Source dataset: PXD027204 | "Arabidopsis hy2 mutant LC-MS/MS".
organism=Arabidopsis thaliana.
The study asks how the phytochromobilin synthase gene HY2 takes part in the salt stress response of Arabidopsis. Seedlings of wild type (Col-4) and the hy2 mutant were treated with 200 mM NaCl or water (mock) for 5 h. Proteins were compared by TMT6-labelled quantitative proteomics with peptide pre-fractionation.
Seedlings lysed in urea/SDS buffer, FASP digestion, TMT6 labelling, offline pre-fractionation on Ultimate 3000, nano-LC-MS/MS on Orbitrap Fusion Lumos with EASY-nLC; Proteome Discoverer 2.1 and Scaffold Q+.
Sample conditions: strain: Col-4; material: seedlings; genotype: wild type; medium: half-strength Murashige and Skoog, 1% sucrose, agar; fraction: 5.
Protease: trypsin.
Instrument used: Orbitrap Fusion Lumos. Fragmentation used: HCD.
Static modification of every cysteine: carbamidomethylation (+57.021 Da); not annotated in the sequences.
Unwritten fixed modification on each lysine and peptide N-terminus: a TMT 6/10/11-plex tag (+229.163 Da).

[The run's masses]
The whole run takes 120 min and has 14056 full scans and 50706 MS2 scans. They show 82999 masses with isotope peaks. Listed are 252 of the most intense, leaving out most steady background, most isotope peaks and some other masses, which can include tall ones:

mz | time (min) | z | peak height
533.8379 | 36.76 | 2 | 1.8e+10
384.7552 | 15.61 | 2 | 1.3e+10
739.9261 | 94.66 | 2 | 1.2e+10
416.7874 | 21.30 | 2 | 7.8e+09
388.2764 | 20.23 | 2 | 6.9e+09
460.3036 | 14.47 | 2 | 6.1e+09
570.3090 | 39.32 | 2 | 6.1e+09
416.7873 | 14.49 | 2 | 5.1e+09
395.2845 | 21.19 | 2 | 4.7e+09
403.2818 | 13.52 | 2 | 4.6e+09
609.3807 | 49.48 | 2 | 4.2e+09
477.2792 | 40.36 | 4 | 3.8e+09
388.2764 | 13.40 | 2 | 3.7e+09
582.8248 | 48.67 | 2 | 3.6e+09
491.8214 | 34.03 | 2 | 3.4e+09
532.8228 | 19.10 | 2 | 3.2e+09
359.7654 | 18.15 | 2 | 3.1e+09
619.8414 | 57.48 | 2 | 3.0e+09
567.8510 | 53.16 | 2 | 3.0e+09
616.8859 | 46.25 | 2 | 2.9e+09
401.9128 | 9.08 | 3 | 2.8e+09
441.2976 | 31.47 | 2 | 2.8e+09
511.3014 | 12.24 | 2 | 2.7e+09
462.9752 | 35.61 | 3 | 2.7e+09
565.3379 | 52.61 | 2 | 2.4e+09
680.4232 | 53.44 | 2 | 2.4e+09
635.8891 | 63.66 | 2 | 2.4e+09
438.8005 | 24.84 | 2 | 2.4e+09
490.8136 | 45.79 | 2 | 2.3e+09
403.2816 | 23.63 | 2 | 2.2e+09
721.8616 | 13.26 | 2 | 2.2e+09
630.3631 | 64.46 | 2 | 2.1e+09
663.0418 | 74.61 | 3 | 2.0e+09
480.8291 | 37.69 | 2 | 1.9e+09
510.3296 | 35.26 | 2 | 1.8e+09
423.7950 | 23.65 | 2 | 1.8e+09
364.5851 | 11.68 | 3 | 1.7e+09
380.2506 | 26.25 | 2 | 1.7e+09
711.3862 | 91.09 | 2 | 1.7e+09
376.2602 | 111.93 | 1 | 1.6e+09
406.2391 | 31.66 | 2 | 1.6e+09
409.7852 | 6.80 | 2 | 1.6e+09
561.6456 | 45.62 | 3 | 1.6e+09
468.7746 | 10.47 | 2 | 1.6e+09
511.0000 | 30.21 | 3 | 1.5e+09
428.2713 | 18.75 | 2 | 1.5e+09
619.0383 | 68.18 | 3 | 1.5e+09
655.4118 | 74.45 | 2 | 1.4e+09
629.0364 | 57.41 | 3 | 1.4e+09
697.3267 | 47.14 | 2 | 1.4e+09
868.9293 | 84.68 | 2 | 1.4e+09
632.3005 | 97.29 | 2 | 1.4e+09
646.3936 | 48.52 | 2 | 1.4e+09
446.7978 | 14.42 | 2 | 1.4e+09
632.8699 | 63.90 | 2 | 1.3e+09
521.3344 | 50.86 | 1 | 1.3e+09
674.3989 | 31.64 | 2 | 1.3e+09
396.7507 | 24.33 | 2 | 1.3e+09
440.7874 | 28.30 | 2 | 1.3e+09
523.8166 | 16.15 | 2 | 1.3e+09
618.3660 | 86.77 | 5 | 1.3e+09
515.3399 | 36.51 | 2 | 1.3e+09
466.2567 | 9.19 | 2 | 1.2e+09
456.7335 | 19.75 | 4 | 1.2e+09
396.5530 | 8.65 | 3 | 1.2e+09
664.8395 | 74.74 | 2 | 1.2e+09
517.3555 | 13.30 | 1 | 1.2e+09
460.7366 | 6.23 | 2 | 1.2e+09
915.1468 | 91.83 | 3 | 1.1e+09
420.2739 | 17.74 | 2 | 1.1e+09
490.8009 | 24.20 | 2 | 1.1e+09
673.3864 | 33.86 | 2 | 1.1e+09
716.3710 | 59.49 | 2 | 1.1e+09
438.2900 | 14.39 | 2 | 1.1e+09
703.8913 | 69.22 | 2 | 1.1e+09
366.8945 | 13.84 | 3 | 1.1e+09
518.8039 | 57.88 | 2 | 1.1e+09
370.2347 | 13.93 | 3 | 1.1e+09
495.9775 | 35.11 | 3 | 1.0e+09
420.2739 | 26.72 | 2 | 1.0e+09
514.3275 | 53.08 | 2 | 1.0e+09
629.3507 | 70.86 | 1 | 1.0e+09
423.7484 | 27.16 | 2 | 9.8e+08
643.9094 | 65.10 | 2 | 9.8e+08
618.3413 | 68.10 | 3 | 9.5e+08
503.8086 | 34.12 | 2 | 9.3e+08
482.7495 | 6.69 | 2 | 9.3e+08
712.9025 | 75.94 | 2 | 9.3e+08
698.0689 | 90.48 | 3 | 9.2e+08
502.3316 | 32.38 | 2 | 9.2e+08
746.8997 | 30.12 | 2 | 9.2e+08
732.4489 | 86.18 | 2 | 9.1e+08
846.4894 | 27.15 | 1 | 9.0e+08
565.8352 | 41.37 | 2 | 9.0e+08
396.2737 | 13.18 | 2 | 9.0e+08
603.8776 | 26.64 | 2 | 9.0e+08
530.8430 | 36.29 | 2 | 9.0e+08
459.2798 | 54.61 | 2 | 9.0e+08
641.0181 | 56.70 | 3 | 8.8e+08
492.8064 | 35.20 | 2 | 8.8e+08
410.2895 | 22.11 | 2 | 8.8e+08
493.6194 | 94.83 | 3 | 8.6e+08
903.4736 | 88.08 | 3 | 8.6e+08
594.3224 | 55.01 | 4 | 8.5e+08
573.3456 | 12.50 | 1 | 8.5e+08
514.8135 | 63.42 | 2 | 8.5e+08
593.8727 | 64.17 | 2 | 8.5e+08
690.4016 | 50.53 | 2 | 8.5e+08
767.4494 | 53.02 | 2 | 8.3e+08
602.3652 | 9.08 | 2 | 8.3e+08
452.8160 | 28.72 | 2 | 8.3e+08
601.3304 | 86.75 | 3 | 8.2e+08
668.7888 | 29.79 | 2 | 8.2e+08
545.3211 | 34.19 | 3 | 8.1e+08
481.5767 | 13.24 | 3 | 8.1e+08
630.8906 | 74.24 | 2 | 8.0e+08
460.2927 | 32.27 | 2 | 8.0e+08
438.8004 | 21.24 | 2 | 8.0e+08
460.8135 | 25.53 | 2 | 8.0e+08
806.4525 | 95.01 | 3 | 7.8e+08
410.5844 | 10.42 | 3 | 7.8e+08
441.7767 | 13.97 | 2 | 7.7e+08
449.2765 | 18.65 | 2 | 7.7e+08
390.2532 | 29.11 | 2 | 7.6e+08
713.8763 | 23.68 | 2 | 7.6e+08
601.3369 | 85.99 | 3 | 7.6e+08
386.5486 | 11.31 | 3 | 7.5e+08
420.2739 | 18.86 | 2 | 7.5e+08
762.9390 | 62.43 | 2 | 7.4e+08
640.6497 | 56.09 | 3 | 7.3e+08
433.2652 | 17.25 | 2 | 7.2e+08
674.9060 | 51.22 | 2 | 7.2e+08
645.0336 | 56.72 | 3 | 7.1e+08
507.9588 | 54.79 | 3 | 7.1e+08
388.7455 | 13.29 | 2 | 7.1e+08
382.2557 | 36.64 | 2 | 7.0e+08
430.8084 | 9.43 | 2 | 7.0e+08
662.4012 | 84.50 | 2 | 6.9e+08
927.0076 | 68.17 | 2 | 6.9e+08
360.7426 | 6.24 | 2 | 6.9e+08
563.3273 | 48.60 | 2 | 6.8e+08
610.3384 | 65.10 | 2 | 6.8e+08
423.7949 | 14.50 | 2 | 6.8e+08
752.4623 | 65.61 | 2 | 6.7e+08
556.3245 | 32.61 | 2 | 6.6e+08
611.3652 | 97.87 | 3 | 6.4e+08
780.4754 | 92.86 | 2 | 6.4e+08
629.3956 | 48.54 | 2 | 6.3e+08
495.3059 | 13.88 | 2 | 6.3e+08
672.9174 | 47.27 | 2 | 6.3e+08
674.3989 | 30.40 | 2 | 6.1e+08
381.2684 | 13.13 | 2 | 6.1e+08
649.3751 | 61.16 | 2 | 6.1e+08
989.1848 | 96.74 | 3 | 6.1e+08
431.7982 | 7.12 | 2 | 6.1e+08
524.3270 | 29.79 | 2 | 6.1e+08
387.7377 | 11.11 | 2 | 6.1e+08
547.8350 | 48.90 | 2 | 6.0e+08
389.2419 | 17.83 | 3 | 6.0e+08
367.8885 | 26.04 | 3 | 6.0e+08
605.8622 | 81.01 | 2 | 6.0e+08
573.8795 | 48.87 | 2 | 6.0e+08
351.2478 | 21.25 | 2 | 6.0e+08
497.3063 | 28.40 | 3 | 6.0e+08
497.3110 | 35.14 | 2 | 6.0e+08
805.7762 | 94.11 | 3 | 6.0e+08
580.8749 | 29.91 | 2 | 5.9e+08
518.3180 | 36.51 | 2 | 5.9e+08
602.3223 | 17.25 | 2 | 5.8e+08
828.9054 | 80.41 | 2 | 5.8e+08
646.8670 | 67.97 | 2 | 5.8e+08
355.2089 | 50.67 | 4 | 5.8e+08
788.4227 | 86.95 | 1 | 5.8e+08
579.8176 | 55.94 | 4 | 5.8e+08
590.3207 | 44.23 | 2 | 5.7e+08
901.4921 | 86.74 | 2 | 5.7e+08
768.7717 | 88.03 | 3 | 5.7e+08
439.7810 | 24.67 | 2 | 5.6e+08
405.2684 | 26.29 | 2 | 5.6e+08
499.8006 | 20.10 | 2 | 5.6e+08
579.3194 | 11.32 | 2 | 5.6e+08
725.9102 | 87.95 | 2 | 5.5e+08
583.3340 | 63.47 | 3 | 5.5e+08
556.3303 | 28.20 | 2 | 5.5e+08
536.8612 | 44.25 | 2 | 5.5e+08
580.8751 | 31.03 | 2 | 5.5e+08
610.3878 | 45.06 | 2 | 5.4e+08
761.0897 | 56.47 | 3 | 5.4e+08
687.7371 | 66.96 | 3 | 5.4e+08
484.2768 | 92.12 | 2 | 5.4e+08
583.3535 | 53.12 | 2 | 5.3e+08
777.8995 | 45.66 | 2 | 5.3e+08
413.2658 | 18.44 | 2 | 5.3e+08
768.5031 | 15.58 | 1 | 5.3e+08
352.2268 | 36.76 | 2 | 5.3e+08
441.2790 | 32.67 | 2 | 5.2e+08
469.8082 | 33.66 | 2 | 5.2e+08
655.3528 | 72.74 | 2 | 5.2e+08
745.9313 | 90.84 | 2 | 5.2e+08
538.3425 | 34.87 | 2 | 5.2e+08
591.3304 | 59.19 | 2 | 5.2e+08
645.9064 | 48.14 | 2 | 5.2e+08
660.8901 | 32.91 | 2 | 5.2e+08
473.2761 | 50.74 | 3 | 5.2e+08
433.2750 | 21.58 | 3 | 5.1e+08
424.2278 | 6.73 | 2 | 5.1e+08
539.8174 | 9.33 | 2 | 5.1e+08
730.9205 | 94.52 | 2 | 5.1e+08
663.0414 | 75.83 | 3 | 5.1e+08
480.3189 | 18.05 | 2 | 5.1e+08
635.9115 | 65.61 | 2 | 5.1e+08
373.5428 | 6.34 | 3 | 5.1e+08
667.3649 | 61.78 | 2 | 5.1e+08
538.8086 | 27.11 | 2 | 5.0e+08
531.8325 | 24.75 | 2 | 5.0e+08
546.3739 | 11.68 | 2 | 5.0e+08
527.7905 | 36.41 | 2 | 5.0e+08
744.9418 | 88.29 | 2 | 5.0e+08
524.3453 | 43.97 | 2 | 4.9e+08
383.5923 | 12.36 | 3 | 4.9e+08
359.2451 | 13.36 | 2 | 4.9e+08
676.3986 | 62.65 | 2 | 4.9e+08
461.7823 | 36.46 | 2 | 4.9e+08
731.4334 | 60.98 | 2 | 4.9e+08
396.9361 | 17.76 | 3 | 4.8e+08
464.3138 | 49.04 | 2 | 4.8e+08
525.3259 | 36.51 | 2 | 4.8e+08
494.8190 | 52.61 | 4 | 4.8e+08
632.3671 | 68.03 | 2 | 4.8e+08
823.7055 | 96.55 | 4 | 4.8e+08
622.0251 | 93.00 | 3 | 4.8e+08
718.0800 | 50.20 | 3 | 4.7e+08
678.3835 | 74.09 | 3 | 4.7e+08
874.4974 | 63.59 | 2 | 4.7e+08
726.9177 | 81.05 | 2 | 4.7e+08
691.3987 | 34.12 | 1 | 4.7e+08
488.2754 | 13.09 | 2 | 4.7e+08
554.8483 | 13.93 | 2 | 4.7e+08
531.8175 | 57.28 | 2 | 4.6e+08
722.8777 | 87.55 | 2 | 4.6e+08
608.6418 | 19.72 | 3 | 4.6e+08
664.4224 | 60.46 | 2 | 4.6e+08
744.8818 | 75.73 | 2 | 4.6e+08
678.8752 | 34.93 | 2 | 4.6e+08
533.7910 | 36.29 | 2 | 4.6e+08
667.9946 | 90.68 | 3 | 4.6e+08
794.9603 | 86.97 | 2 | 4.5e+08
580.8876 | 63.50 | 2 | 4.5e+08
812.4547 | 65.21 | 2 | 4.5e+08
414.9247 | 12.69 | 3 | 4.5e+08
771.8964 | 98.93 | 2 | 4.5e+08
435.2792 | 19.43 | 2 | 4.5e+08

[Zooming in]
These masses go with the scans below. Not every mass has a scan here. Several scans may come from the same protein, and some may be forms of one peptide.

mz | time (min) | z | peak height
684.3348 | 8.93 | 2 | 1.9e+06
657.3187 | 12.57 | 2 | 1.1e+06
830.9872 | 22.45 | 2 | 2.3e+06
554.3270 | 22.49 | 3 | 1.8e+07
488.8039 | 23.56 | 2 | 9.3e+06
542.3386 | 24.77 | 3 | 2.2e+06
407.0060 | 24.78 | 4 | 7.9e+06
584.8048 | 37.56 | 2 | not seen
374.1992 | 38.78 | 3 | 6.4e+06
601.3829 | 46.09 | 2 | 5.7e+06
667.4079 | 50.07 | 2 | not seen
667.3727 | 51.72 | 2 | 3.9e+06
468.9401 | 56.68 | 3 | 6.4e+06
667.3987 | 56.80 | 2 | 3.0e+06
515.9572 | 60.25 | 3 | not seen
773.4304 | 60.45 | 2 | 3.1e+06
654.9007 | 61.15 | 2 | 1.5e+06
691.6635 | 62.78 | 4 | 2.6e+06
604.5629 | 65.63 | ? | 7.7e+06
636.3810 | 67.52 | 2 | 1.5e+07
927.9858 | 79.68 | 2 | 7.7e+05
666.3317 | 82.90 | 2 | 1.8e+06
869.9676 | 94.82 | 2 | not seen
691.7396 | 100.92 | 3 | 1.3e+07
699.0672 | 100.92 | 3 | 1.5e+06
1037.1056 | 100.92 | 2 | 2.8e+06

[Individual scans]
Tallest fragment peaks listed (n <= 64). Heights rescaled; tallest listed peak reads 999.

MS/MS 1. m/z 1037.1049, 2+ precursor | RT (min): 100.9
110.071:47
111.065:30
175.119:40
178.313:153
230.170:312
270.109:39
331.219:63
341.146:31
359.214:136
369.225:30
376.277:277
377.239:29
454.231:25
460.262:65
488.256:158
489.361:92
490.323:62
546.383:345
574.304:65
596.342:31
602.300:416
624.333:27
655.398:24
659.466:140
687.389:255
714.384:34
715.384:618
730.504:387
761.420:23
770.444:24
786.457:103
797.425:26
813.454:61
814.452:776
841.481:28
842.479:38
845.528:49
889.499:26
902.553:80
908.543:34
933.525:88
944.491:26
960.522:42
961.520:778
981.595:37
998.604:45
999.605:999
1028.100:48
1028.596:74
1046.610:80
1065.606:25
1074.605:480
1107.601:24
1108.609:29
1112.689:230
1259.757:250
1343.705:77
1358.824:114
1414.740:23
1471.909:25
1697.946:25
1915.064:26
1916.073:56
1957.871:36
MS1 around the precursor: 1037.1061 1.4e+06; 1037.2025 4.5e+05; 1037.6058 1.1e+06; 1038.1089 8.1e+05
Explained peaks: 376.28 -> y1 | 489.36 -> y2 | 546.38 -> y3 | 659.47 -> y4 | 730.50 -> y5 | 845.53 -> y6 | 902.55 -> y7 | 999.61 -> y8 | 1112.69 -> y9 | 1259.76 -> y10 | 1358.82 -> y11 | 1471.91 -> y12 | 359.21 -> b1 | 488.26 -> b2 | 602.30 -> b3 | 715.38 -> b4 | 814.45 -> b5 | 961.52 -> b6 | 1074.61 -> b7 | 1343.71 -> b10 | 1414.74 -> b11 | 1697.95 -> b14 | 981.60 -> y8-18 | 797.43 -> b5-17 | 944.49 -> b6-17 | 331.22 -> a1 | 460.26 -> a2 | 574.30 -> a3 | 687.39 -> a4 | 786.46 -> a5 | 933.53 -> a6 | 1046.61 -> a7 | 1028.10 -> precursor-18(2+) | 1028.60 -> precursor-17(2+) | 270.11 -> int PGD | 341.15 -> int PGDA | 454.23 -> int PGDAL | 230.17 -> cleaved tag
Match: EENLVFLPGDALGLK
Probability: 99%
Could also be: -

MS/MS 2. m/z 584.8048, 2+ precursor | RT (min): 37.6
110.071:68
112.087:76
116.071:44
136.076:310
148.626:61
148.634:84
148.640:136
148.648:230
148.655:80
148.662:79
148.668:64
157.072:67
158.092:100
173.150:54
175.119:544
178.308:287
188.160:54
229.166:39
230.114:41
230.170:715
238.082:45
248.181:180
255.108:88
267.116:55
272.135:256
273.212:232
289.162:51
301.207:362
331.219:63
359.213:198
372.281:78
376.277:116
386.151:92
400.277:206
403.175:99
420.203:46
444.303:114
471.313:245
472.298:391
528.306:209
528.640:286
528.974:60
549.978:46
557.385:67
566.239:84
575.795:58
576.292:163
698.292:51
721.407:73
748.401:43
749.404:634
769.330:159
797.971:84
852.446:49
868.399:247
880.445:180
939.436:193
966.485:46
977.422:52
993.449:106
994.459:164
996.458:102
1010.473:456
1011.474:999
Explained peaks: 175.12 -> y1 | 289.16 -> y2 | 420.20 -> y3 | 698.29 -> y5 | 769.33 -> y6 | 868.40 -> y7 | 301.21 -> b1 | 400.28 -> b2 | 471.31 -> b3 | 749.40 -> b5 | 880.45 -> b6 | 158.09 -> y1-17 | 272.14 -> y2-17 | 403.18 -> y3-17 | 566.24 -> y4-17 | 273.21 -> a1 | 372.28 -> a2 | 721.41 -> a5 | 852.45 -> a6 | 575.80 -> precursor-18(2+) | 576.29 -> precursor-17(2+) | 112.09 -> imm(R-17) | 136.08 -> imm(Y) | 230.17 -> cleaved tag
Match: AVADYMNR
Probability: 99%
Could also be: -

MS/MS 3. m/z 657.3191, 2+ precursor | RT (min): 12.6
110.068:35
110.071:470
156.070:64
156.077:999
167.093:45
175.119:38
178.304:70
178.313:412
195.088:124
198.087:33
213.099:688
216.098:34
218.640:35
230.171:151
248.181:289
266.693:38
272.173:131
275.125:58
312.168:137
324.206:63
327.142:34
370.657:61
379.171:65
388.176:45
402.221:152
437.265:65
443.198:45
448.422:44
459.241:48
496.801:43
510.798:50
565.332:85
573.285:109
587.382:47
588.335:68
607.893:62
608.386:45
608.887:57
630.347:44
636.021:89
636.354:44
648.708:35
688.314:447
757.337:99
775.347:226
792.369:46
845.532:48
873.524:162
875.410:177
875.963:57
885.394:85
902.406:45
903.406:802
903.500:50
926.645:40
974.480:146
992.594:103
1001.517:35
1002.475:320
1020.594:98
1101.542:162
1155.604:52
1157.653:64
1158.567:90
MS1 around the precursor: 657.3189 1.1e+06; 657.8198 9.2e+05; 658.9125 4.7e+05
Explained peaks: 156.08 -> y1 | 213.10 -> y2 | 312.17 -> y3 | 402.22 -> b2 | 459.24 -> b3 | 573.29 -> b4 | 688.31 -> b5 | 775.35 -> b6 | 903.41 -> b7 | 1002.48 -> b8 | 1101.54 -> b9 | 1158.57 -> b10 | 195.09 -> y2-18 | 757.34 -> b6-18 | 885.39 -> b7-18 | 875.41 -> a7 | 974.48 -> a8 | 198.09 -> int SQ-18 | 216.10 -> int SQ | 110.07 -> imm(H) | 230.17 -> cleaved tag
Match: GDGNDSQVVGH
Probability: 99%
Could also be: -

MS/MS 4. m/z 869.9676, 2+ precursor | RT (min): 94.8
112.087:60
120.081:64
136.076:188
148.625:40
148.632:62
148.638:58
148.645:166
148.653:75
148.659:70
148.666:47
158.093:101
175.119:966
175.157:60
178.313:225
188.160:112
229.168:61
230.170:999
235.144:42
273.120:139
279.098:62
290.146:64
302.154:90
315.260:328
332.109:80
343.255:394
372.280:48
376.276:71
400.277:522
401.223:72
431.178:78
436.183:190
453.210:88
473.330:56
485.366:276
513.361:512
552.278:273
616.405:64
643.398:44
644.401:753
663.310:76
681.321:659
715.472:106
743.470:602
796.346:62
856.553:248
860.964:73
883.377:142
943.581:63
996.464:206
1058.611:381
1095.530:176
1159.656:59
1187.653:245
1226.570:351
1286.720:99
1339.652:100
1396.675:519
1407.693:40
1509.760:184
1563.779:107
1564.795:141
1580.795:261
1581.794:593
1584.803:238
Explained peaks: 175.12 -> y1 | 290.15 -> y2 | 453.21 -> y3 | 552.28 -> y4 | 681.32 -> y5 | 796.35 -> y6 | 883.38 -> y7 | 996.46 -> y8 | 1095.53 -> y9 | 1226.57 -> y10 | 1339.65 -> y11 | 1396.68 -> y12 | 343.26 -> b1 | 400.28 -> b2 | 513.36 -> b3 | 644.40 -> b4 | 743.47 -> b5 | 856.55 -> b6 | 943.58 -> b7 | 1058.61 -> b8 | 1187.65 -> b9 | 1286.72 -> b10 | 1564.80 -> b12 | 158.09 -> y1-17 | 273.12 -> y2-17 | 436.18 -> y3-17 | 663.31 -> y5-18 | 315.26 -> a1 | 372.28 -> a2 | 485.37 -> a3 | 616.41 -> a4 | 715.47 -> a5 | 1159.66 -> a9 | 860.96 -> precursor-18(2+) | 279.10 -> int YD | 302.15 -> int GIM | 332.11 -> int SDE | 401.22 -> int GIMV | 431.18 -> int SDEV | 112.09 -> imm(R-17) | 136.08 -> imm(Y) | 230.17 -> cleaved tag
Match: LGIMVISDEVYDR
Probability: 99%
Could also be: -

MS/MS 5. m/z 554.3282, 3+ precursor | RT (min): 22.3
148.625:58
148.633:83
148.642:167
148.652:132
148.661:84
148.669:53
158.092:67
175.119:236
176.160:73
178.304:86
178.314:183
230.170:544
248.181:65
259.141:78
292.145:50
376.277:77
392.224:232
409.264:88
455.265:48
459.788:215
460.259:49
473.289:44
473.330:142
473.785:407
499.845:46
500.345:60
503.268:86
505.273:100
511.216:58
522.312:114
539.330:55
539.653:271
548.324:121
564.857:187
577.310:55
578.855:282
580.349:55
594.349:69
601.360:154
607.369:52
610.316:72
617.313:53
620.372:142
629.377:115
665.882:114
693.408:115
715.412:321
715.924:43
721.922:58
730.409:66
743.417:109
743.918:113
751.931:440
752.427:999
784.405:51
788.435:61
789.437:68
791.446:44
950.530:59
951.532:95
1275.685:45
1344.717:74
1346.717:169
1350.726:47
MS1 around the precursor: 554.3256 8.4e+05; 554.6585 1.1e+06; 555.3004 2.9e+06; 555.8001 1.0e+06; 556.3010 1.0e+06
Explained peaks: 175.12 -> y1 | 505.27 -> y4 | 715.41 -> y6 | 601.36 -> y8(2+) | 665.88 -> y9(2+) | 460.26 -> b2 | 409.26 -> b3(2+) | 473.79 -> b4(2+) | 522.31 -> b5(2+) | 578.86 -> b6(2+) | 629.38 -> b7(2+) | 693.41 -> b8(2+) | 158.09 -> y1-17 | 259.14 -> y2-17 | 620.37 -> b7-18(2+) | 548.32 -> precursor-18(3+) | 230.17 -> cleaved tag
Match: TEKEPITQTR
Probability: 99%
Could also be: -

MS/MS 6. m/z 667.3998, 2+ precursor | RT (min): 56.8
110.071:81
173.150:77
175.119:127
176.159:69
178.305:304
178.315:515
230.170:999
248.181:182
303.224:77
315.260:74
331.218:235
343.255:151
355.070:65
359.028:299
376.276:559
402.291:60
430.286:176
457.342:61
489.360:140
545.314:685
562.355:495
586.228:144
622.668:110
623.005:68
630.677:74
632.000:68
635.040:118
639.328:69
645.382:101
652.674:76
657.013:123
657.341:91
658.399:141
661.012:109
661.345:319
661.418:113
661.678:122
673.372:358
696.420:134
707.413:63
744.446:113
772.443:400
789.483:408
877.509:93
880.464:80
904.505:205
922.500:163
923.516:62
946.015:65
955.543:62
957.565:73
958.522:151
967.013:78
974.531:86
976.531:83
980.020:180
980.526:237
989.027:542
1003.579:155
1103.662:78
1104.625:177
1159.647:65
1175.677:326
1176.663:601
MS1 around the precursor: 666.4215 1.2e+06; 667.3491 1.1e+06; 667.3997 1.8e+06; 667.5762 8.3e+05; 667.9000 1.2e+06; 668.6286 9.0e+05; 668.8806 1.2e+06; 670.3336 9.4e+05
Explained peaks: 376.28 -> y1 | 562.36 -> y2 | 661.42 -> y3 | 789.48 -> y4 | 904.51 -> y5 | 1003.58 -> y6 | 331.22 -> b1 | 430.29 -> b2 | 545.31 -> b3 | 673.37 -> b4 | 772.44 -> b5 | 958.52 -> b6 | 303.22 -> a1 | 402.29 -> a2 | 645.38 -> a4 | 744.45 -> a5 | 658.40 -> precursor-18(2+) | 230.17 -> cleaved tag
Match: TVDQVWK
Probability: 99%
Could also be: -

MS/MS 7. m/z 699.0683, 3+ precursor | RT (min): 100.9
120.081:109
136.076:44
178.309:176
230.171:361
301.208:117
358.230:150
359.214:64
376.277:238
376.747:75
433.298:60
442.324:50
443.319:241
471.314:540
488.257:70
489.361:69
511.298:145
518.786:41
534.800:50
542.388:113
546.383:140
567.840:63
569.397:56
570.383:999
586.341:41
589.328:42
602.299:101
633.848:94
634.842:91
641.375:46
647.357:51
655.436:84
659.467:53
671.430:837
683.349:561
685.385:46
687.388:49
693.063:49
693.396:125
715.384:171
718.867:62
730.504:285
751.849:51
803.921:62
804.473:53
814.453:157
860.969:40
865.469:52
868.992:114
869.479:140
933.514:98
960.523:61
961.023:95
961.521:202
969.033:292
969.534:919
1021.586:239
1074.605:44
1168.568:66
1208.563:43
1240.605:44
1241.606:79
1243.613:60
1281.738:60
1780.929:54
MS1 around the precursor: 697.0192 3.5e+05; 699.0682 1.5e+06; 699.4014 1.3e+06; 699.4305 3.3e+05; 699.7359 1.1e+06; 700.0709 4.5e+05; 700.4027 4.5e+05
Compared with scan 1, the neutral mass is about 21.99 Da heavier. Recurring here: that scan's b5, b6, b7, y1, y2, y3, y4 and y5. Moved by the same mass: scan 1's y8 to 1021.59, y10 to 1281.74.
Explained peaks: 376.28 -> y1 | 489.36 -> y2 | 546.38 -> y3 | 659.47 -> y4 | 730.50 -> y5 | 1021.59 -> y8 | 511.30 -> y8(2+) | 567.84 -> y9(2+) | 1281.74 -> y10 | 641.38 -> y10(2+) | 804.47 -> y13(2+) | 868.99 -> y14(2+) | 359.21 -> b1 | 488.26 -> b2 | 602.30 -> b3 | 715.38 -> b4 | 814.45 -> b5 | 961.52 -> b6 | 1074.61 -> b7 | 687.39 -> a4 | 693.06 -> precursor-18(3+) | 693.40 -> precursor-17(3+) | 120.08 -> imm(F) | 230.17 -> cleaved tag
Match: EENLVFLPGDALGLK + a sodium ion in place of a proton (+21.982 Da) (site open)
Probability: 90%
Could also be: -

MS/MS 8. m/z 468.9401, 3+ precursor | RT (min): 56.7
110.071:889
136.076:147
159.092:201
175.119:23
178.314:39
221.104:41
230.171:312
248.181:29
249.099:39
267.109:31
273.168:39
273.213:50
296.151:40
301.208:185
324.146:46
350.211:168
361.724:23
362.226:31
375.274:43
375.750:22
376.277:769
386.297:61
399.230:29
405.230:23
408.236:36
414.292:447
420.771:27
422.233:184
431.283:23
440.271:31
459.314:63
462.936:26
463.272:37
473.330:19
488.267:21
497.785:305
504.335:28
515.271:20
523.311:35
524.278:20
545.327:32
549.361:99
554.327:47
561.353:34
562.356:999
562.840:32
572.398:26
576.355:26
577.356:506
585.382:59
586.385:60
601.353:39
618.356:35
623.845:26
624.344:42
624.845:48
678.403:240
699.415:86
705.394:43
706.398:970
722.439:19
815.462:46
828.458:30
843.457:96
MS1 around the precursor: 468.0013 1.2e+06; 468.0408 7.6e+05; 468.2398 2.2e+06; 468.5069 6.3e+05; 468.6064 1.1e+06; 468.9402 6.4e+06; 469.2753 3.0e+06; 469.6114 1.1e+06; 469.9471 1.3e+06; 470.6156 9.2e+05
Explained peaks: 376.28 -> y1 | 562.36 -> y2 | 699.42 -> y3 | 350.21 -> y3(2+) | 828.46 -> y4 | 301.21 -> b1 | 414.29 -> b2 | 577.36 -> b3 | 706.40 -> b4 | 843.46 -> b5 | 422.23 -> b5(2+) | 515.27 -> b6(2+) | 545.33 -> y2-17 | 273.17 -> y2-17(2+) | 273.21 -> a1 | 386.30 -> a2 | 549.36 -> a3 | 678.40 -> a4 | 815.46 -> a5 | 462.94 -> precursor-18(3+) | 249.10 -> int EH-18 | 267.11 -> int EH | 296.15 -> int HW-28 | 324.15 -> int HW | 110.07 -> imm(H) | 136.08 -> imm(Y) | 159.09 -> imm(W) | 230.17 -> cleaved tag | 463.27 -> precursor-18(3+) 13C
Match: ALYEHWK
Probability: 99%
Could also be: -

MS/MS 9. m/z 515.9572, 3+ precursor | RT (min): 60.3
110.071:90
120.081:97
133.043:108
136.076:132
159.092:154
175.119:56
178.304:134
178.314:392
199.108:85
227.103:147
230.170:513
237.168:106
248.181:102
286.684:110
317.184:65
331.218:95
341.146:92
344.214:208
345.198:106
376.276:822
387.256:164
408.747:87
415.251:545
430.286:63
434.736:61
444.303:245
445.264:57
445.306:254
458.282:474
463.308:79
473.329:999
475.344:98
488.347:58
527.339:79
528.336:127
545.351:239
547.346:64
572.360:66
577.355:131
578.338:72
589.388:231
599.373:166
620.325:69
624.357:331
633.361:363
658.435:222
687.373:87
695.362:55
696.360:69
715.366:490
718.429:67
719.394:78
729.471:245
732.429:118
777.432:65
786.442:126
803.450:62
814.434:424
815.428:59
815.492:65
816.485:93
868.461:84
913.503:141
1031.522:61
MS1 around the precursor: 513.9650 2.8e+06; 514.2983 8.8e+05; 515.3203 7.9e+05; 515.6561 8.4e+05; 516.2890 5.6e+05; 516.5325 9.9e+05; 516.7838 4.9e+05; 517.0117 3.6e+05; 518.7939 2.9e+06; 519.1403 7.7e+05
Explained peaks: 376.28 -> y1 | 473.33 -> y2 | 237.17 -> y2(2+) | 633.36 -> y3 | 317.18 -> y3(2+) | 732.43 -> y4 | 345.20 -> b1 | 458.28 -> b2 | 715.37 -> b4 | 814.43 -> b5 | 913.50 -> b6 | 430.29 -> a2 | 527.34 -> a3 | 687.37 -> a4 | 786.44 -> a5 | 133.04 -> imm(C(cam)) | 230.17 -> cleaved tag
Match: DIPCVVCPK
Probability: 99%
Could also be: -
Likely interfering peptide: LANAVSSGDLEAQDSK [z=4] - 463.31 -> y2 | 528.34 -> b3 | 578.34 -> y3 | 599.37 -> b4 | 777.43 -> y5

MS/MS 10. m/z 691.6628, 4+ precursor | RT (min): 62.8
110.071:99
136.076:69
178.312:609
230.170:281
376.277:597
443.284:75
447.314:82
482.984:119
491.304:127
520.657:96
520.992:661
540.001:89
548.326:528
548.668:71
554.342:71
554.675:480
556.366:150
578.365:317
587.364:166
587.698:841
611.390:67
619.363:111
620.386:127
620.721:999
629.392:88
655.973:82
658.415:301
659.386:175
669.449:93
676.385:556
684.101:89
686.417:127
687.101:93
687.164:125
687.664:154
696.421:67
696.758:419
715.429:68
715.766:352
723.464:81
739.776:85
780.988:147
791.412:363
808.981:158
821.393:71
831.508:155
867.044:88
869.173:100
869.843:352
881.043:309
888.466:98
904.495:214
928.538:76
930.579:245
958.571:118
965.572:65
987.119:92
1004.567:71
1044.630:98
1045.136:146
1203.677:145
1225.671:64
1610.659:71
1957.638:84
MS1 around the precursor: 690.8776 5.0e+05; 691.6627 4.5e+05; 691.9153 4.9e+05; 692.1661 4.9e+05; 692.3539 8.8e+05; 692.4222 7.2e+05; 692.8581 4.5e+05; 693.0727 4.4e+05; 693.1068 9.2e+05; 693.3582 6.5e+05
Explained peaks: 376.28 -> y1 | 491.30 -> y2 | 548.33 -> y3 | 619.36 -> y4 | 676.39 -> y5 | 791.41 -> y6 | 904.50 -> y7 | 1203.68 -> y10 | 723.46 -> b7(2+) | 780.99 -> b8(2+) | 520.99 -> b8(3+) | 831.51 -> b9(2+) | 554.68 -> b9(3+) | 881.04 -> b10(2+) | 587.70 -> b10(3+) | 930.58 -> b11(2+) | 620.72 -> b11(3+) | 987.12 -> b12(2+) | 658.42 -> b12(3+) | 1044.63 -> b13(2+) | 696.76 -> b13(3+) | 715.77 -> b14(3+) | 687.16 -> precursor-18(4+) | 230.17 -> cleaved tag | 1045.14 -> b13(2+) 13C
Match: KVTVSKDDTVVLDGAGDK
Probability: 99%
Could also be: -

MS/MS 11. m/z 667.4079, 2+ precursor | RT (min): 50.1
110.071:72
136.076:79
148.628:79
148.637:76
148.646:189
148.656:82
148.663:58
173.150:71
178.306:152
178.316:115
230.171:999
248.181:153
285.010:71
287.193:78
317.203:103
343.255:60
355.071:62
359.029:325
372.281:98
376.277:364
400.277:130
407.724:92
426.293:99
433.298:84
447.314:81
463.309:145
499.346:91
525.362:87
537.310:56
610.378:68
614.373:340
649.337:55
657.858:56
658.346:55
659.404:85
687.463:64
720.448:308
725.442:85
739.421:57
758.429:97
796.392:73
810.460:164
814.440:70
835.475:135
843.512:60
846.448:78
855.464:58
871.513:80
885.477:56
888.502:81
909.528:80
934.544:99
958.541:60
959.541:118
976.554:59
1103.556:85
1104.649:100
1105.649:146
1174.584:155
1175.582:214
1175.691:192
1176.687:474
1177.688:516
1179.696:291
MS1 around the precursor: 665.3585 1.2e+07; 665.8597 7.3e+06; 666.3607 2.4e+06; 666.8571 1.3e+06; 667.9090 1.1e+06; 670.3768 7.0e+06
Explained peaks: 376.28 -> y1 | 463.31 -> y2 | 720.45 -> y5 | 835.48 -> y6 | 934.54 -> y7 | 287.19 -> b1 | 400.28 -> b2 | 499.35 -> b3 | 614.37 -> b4 | 758.43 -> b6 | 871.51 -> b7 | 958.54 -> b8 | 372.28 -> a2 | 843.51 -> a7 | 230.17 -> cleaved tag
Match: GLVDSGISK
Probability: 99%
Could also be: -
Likely interfering peptide: PVVAEYAK [z=2] - 426.29 -> b2 | 447.31 -> y2 | 525.36 -> b3 | 610.38 -> y3 | 725.44 -> b5 | 739.42 -> y4 | 810.46 -> y5 | 888.50 -> b6 | 909.53 -> y6 | 959.54 -> b7

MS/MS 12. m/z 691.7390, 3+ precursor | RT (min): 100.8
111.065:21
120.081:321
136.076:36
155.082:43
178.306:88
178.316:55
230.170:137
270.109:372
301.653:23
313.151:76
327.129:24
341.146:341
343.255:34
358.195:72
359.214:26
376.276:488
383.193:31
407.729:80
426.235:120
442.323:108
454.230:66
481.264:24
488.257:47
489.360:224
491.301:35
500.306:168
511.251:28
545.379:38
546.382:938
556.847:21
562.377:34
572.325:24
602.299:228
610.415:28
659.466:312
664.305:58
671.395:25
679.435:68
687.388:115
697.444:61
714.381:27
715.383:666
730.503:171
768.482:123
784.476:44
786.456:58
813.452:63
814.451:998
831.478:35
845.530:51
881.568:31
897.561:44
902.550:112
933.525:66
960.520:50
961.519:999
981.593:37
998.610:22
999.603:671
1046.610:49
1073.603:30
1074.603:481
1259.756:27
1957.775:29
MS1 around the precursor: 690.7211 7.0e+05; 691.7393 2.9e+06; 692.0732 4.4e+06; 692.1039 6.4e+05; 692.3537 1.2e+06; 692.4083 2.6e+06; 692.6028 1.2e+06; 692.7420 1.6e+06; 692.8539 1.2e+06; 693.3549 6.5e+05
The same neutral mass as scan 1, in a different charge state and at about the same time. Shared peaks include scan 1's y2, y3, y4, y5, y6, y7, y8 and y10.
Explained peaks: 376.28 -> y1 | 489.36 -> y2 | 546.38 -> y3 | 659.47 -> y4 | 730.50 -> y5 | 845.53 -> y6 | 902.55 -> y7 | 999.60 -> y8 | 500.31 -> y8(2+) | 556.85 -> y9(2+) | 1259.76 -> y10 | 359.21 -> b1 | 488.26 -> b2 | 602.30 -> b3 | 715.38 -> b4 | 814.45 -> b5 | 961.52 -> b6 | 1074.60 -> b7 | 981.59 -> y8-18 | 491.30 -> y8-18(2+) | 784.48 -> y13-18(2+) | 687.39 -> a4 | 786.46 -> a5 | 933.53 -> a6 | 1046.61 -> a7 | 155.08 -> int PG | 270.11 -> int PGD | 341.15 -> int PGDA | 383.19 -> int LPGD | 454.23 -> int PGDAL | 511.25 -> int PGDALG | 120.08 -> imm(F) | 230.17 -> cleaved tag
Match: EENLVFLPGDALGLK
Probability: 99%
Could also be: -

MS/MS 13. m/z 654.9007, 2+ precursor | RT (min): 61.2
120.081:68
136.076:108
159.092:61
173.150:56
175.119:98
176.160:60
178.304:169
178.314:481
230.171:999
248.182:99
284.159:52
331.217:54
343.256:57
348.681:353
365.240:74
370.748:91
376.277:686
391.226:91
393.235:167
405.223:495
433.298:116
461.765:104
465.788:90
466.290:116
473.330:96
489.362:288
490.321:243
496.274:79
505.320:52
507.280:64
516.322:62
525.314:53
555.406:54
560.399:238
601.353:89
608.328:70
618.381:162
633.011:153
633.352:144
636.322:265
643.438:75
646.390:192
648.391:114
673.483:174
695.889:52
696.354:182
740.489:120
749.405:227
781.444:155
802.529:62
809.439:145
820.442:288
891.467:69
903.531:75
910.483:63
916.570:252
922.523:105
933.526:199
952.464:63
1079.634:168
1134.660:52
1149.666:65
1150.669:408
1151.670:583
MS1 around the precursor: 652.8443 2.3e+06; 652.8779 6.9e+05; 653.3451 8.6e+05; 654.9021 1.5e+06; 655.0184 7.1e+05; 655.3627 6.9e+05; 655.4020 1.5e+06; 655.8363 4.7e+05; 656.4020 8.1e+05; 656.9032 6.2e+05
Explained peaks: 376.28 -> y1 | 489.36 -> y2 | 560.40 -> y3 | 673.48 -> y4 | 802.53 -> y5 | 916.57 -> y6 | 393.24 -> b1 | 507.28 -> b2 | 636.32 -> b3 | 749.41 -> b4 | 820.44 -> b5 | 933.53 -> b6 | 365.24 -> a1 | 608.33 -> a3 | 646.39 -> precursor-17(2+) | 136.08 -> imm(Y) | 230.17 -> cleaved tag
Match: YNELALK
Probability: 99%
Could also be: -
Likely interfering peptide: EHAELLMEYQNK [z=3] - 490.32 -> y2 | 496.27 -> b2 | 618.38 -> y3 | 696.35 -> b4 | 781.44 -> y4 | 809.44 -> b5 | 910.48 -> y5 | 922.52 -> b6

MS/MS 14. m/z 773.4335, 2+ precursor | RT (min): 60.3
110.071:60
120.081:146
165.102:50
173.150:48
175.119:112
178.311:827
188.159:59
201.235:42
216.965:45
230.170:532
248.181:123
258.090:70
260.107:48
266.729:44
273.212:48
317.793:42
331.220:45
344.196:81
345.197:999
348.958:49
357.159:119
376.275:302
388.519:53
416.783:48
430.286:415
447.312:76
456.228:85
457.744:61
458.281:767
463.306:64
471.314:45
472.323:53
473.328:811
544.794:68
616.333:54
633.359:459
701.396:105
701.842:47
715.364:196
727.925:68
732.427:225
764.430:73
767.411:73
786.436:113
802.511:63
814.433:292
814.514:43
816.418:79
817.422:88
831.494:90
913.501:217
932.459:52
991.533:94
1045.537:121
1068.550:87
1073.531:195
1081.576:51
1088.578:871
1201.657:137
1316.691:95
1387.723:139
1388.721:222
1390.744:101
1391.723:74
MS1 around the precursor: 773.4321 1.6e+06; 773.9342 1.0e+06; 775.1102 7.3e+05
The same neutral mass as scan 9, at another charge and at about the same time. The peaks in common include scan 9's b2, b4, b5, b6, y1, y2, y3 and y4.
Explained peaks: 376.28 -> y1 | 473.33 -> y2 | 633.36 -> y3 | 732.43 -> y4 | 831.49 -> y5 | 991.53 -> y6 | 1088.58 -> y7 | 544.79 -> y7(2+) | 1201.66 -> y8 | 345.20 -> b1 | 458.28 -> b2 | 715.36 -> b4 | 814.43 -> b5 | 913.50 -> b6 | 1073.53 -> b7 | 616.33 -> y3-17 | 430.29 -> a2 | 786.44 -> a5 | 1045.54 -> a7 | 764.43 -> precursor-18(2+) | 258.09 -> int PC | 260.11 -> int CV | 357.16 -> int PCV | 456.23 -> int PCVV | 230.17 -> cleaved tag
Match: DIPCVVCPK
Probability: 99%
Could also be: -

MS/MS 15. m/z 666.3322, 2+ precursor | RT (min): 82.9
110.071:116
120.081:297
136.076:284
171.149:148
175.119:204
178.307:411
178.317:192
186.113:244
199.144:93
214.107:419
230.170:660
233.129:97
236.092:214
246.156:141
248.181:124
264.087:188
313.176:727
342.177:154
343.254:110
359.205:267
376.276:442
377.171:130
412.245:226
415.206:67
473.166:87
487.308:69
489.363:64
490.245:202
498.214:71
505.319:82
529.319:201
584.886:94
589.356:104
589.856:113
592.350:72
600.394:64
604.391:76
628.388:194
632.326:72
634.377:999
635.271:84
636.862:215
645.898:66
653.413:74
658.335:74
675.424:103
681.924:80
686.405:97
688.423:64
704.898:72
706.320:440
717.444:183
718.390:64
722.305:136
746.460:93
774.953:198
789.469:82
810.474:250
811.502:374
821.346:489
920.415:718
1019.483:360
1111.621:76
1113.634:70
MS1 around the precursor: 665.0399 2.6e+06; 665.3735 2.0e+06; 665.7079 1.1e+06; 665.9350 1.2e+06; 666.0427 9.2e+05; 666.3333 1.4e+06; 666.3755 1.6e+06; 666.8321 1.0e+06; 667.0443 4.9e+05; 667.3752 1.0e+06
Explained peaks: none made
Match: no peptide assigned

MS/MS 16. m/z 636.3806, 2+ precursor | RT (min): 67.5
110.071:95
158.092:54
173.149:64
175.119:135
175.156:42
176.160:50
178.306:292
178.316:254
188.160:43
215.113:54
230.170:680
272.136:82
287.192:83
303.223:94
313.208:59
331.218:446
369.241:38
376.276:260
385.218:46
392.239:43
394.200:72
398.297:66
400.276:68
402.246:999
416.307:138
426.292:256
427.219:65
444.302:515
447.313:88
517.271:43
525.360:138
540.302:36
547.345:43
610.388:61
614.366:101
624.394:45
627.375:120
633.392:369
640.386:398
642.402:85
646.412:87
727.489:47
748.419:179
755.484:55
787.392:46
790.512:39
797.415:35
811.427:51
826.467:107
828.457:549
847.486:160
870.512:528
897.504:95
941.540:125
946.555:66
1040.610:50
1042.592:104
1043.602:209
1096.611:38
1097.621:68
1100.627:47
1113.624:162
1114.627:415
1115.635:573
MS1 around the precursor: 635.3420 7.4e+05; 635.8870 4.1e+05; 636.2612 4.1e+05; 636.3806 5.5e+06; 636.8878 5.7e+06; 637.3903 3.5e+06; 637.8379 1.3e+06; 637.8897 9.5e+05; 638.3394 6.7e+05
Explained peaks: 175.12 -> y1 | 402.25 -> y4 | 517.27 -> y5 | 828.46 -> y8 | 941.54 -> y9 | 331.22 -> b1 | 444.30 -> b2 | 642.40 -> b4 | 755.48 -> b5 | 870.51 -> b6 | 1040.61 -> b8 | 158.09 -> y1-17 | 215.11 -> y2-17 | 272.14 -> y3-17 | 385.22 -> y4-17 | 811.43 -> y8-17 | 426.29 -> b2-18 | 624.39 -> b4-18 | 303.22 -> a1 | 416.31 -> a2 | 727.49 -> a5 | 627.38 -> precursor-18(2+) | 427.22 -> int PTID | 540.30 -> int PTIDL | 230.17 -> cleaved tag
Match: TIPTIDLGGR
Probability: 99%
Could also be: -

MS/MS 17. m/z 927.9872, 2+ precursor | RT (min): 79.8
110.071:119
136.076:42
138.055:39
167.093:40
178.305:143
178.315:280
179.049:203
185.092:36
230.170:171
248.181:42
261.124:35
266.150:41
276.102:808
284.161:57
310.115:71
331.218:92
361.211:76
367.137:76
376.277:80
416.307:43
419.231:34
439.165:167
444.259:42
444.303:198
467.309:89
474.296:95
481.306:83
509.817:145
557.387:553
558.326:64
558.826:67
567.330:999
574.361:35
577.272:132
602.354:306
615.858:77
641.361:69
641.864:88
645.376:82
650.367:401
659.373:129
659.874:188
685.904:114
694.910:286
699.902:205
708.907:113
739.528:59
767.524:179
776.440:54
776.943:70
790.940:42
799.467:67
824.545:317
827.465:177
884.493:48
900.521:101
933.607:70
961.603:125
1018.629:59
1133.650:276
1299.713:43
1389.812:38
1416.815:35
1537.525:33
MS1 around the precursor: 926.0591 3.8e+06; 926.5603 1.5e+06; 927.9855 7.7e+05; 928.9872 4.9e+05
Explained peaks: 179.05 -> y1 | 276.10 -> y2 | 439.17 -> y3 | 331.22 -> b1 | 444.30 -> b2 | 557.39 -> b3 | 767.52 -> b5 | 824.55 -> b6 | 961.60 -> b7 | 481.31 -> b7(2+) | 1018.63 -> b8 | 509.82 -> b8(2+) | 1133.65 -> b9 | 567.33 -> b9(2+) | 615.86 -> b10(2+) | 659.37 -> b11(2+) | 1416.82 -> b12 | 708.91 -> b12(2+) | 558.33 -> b9-18(2+) | 650.37 -> b11-18(2+) | 699.90 -> b12-18(2+) | 416.31 -> a2 | 739.53 -> a5 | 933.61 -> a7 | 185.09 -> int PS | 261.12 -> int YP | 266.15 -> int PSV-18 | 284.16 -> int PSV | 310.12 -> int HGD | 367.14 -> int GHGD | 577.27 -> int PLGHGD | 110.07 -> imm(H) | 136.08 -> imm(Y) | 230.17 -> cleaved tag | 558.83 -> b9-18(2+) 13C | 659.87 -> b11(2+) 13C
Match: TILPLGHGDPSVYPC
Probability: 99%
Could also be: -

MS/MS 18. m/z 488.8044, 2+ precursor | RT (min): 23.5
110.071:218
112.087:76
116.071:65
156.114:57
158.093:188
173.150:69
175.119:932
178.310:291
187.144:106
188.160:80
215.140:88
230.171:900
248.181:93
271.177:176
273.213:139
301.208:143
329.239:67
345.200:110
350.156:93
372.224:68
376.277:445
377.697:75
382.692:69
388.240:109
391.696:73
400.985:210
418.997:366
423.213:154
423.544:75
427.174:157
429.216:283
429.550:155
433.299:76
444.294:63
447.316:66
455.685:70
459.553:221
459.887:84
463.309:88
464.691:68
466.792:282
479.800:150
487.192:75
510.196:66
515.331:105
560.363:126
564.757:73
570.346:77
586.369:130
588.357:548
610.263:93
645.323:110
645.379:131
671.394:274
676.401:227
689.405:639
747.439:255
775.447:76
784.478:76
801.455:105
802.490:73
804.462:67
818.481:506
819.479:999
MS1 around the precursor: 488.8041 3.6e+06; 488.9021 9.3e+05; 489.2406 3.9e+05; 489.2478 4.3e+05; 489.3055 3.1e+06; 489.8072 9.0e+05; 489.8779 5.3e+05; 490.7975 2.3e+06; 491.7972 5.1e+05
Explained peaks: 175.12 -> y1 | 676.40 -> y6 | 301.21 -> b1 | 388.24 -> b2 | 588.36 -> b4 | 689.41 -> b5 | 802.49 -> b6 | 158.09 -> y1-17 | 271.18 -> y2-17 | 372.22 -> y3-17 | 570.35 -> b4-18 | 671.39 -> b5-18 | 784.48 -> b6-18 | 273.21 -> a1 | 560.36 -> a4 | 479.80 -> precursor-18(2+) | 112.09 -> imm(R-17) | 230.17 -> cleaved tag
Match: ASTVTLR
Probability: 55%
Could also be: -

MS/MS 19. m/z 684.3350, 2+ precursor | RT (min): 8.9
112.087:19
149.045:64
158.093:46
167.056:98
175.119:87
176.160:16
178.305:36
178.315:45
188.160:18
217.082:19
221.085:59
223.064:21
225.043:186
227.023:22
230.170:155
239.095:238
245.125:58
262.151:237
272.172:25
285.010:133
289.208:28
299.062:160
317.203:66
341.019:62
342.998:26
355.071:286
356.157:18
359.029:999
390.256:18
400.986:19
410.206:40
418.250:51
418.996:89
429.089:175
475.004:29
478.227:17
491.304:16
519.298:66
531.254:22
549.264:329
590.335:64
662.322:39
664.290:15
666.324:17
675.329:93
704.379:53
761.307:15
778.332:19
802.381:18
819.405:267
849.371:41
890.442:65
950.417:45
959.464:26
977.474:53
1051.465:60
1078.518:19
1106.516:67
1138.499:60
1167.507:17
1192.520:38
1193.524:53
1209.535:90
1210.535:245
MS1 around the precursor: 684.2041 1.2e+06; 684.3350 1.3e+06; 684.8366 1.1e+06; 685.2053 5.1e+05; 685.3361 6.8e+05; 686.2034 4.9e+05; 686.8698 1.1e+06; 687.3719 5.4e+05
Explained peaks: 175.12 -> y1 | 262.15 -> y2 | 478.23 -> y4 | 549.26 -> y5 | 664.29 -> y6 | 778.33 -> y7 | 849.37 -> y8 | 950.42 -> y9 | 1051.47 -> y10 | 317.20 -> b1 | 418.25 -> b2 | 519.30 -> b3 | 590.34 -> b4 | 704.38 -> b5 | 819.41 -> b6 | 890.44 -> b7 | 977.47 -> b8 | 1106.52 -> b9 | 158.09 -> y1-17 | 245.13 -> y2-17 | 531.25 -> y5-18 | 761.31 -> y7-17 | 802.38 -> b6-17 | 959.46 -> b8-18 | 289.21 -> a1 | 390.26 -> a2 | 491.30 -> a3 | 1078.52 -> a9 | 675.33 -> precursor-18(2+) | 112.09 -> imm(R-17) | 230.17 -> cleaved tag
Match: STTANDASESR
Probability: 99%
Could also be: -

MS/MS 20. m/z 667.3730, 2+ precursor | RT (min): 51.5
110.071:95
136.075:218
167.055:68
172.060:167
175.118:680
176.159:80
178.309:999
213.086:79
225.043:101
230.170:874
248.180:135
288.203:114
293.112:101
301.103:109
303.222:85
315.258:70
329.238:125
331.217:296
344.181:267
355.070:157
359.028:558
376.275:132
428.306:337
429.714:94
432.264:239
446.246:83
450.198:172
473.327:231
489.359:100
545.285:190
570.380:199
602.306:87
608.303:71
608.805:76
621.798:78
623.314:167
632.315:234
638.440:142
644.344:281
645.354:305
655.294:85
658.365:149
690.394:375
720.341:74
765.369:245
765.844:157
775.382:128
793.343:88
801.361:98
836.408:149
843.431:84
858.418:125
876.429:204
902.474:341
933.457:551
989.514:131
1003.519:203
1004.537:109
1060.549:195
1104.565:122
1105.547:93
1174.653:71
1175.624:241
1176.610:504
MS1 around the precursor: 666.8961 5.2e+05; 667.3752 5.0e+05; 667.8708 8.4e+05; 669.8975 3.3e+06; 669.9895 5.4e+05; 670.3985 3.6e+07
Explained peaks: 175.12 -> y1 | 690.39 -> y6 | 902.47 -> y8 | 1003.52 -> y9 | 331.22 -> b1 | 432.26 -> b2 | 644.34 -> b4 | 775.38 -> b5 | 876.43 -> b6 | 989.51 -> b7 | 1060.55 -> b8 | 858.42 -> b6-18 | 303.22 -> a1 | 658.37 -> precursor-18(2+) | 230.17 -> cleaved tag
Match: TTPDMTLAVR
Probability: 99%
Could also be: -

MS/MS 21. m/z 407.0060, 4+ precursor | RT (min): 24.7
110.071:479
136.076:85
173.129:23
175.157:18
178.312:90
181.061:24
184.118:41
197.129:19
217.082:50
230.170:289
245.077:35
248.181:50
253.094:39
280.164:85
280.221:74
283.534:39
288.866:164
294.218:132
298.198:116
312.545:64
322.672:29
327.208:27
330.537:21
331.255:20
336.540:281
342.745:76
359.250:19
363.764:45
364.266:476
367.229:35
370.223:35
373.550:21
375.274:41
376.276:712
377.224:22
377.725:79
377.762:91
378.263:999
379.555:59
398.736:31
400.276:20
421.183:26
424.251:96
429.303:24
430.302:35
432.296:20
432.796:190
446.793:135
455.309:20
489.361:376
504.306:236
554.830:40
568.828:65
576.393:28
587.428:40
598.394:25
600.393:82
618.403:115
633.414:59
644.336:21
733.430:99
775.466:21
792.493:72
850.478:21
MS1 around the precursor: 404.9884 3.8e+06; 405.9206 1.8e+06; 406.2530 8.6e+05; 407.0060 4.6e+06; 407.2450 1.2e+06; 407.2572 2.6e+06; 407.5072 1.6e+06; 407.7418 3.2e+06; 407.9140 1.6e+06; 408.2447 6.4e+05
Explained peaks: 376.28 -> y1 | 489.36 -> y2 | 618.40 -> y3 | 733.43 -> y4 | 587.43 -> b1 | 294.22 -> b1(2+) | 342.75 -> b2(2+) | 378.26 -> b3(2+) | 446.79 -> b4(2+) | 298.20 -> b4(3+) | 504.31 -> b5(2+) | 336.54 -> b5(3+) | 568.83 -> b6(2+) | 379.56 -> b6(3+) | 359.25 -> y1-17 | 600.39 -> y3-18 | 217.08 -> int DE-28 | 245.08 -> int DE | 253.09 -> int HD | 421.18 -> int PAHD | 110.07 -> imm(H) | 230.17 -> cleaved tag
Match: KPAHDELK
Probability: 99%
Could also be: -

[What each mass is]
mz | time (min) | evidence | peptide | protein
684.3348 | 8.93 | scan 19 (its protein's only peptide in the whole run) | STTANDASESR | ARPC1A (rests on one peptide)
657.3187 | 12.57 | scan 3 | GDGNDSQVVGH | SPT16
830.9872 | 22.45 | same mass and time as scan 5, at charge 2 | TEKEPITQTR | SUR1
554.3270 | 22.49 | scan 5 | TEKEPITQTR | SUR1
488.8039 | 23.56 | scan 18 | ASTVTLR (uncertain) | SUR1, if the peptide is right
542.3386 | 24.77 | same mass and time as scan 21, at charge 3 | KPAHDELK | SPT16
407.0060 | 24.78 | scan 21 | KPAHDELK | SPT16
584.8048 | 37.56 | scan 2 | AVADYMNR | SUR1
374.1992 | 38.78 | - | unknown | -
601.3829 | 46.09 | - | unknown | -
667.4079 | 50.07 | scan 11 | GLVDSGISK | At1g06640
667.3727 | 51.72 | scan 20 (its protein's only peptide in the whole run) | TTPDMTLAVR | XI-K (rests on one peptide)
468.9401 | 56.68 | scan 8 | ALYEHWK | SPT16
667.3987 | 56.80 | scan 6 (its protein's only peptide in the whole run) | TVDQVWK | ABF2 (rests on one peptide)
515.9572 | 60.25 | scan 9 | DIPCVVCPK | SUR1
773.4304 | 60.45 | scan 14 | DIPCVVCPK | SUR1
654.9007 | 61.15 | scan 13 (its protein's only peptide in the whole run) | YNELALK | VLRF1 domain-containing protein (A0A178WFV1) (rests on one peptide)
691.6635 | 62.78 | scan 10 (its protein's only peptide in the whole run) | KVTVSKDDTVVLDGAGDK | At2g33210 (rests on one peptide)
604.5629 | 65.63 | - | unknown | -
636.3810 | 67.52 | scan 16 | TIPTIDLGGR | At1g06640 (or a close relative)
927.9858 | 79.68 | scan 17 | TILPLGHGDPSVYPC | SUR1
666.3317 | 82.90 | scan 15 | unknown | -
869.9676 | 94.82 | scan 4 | LGIMVISDEVYDR | SUR1
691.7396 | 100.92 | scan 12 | EENLVFLPGDALGLK | SUR1
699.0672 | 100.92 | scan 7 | EENLVFLPGDALGLK with a sodium ion in place of a proton (+21.982 Da); the site is not settled | SUR1
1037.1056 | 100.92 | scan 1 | EENLVFLPGDALGLK | SUR1

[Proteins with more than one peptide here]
- Scans 1, 2, 4, 5, 7, 9, 12, 14 and 17: 6 peptides of S-alkyl-thiohydroximate lyase SUR1 (SUR1, Q9SIV0). These scans cover residues 17-26, 67-81, 116-123, 236-248, 356-364 and 397-411 of its 462 residues. Scan 18 may belong here too.
- Scans 3, 8 and 21: 3 peptides of FACT complex subunit SPT16 (SPT16, O82491). These scans cover residues 37-43, 113-120 and 151-161 of its 1074 residues.
- Scans 11 and 16: 2 peptides of 1-aminocyclopropane-1-carboxylate oxidase homolog 2 (At1g06640, Q9C5K7). These scans cover residues 28-36 and 63-72 of its 369 residues. 1 of the peptides could also come from a close relative.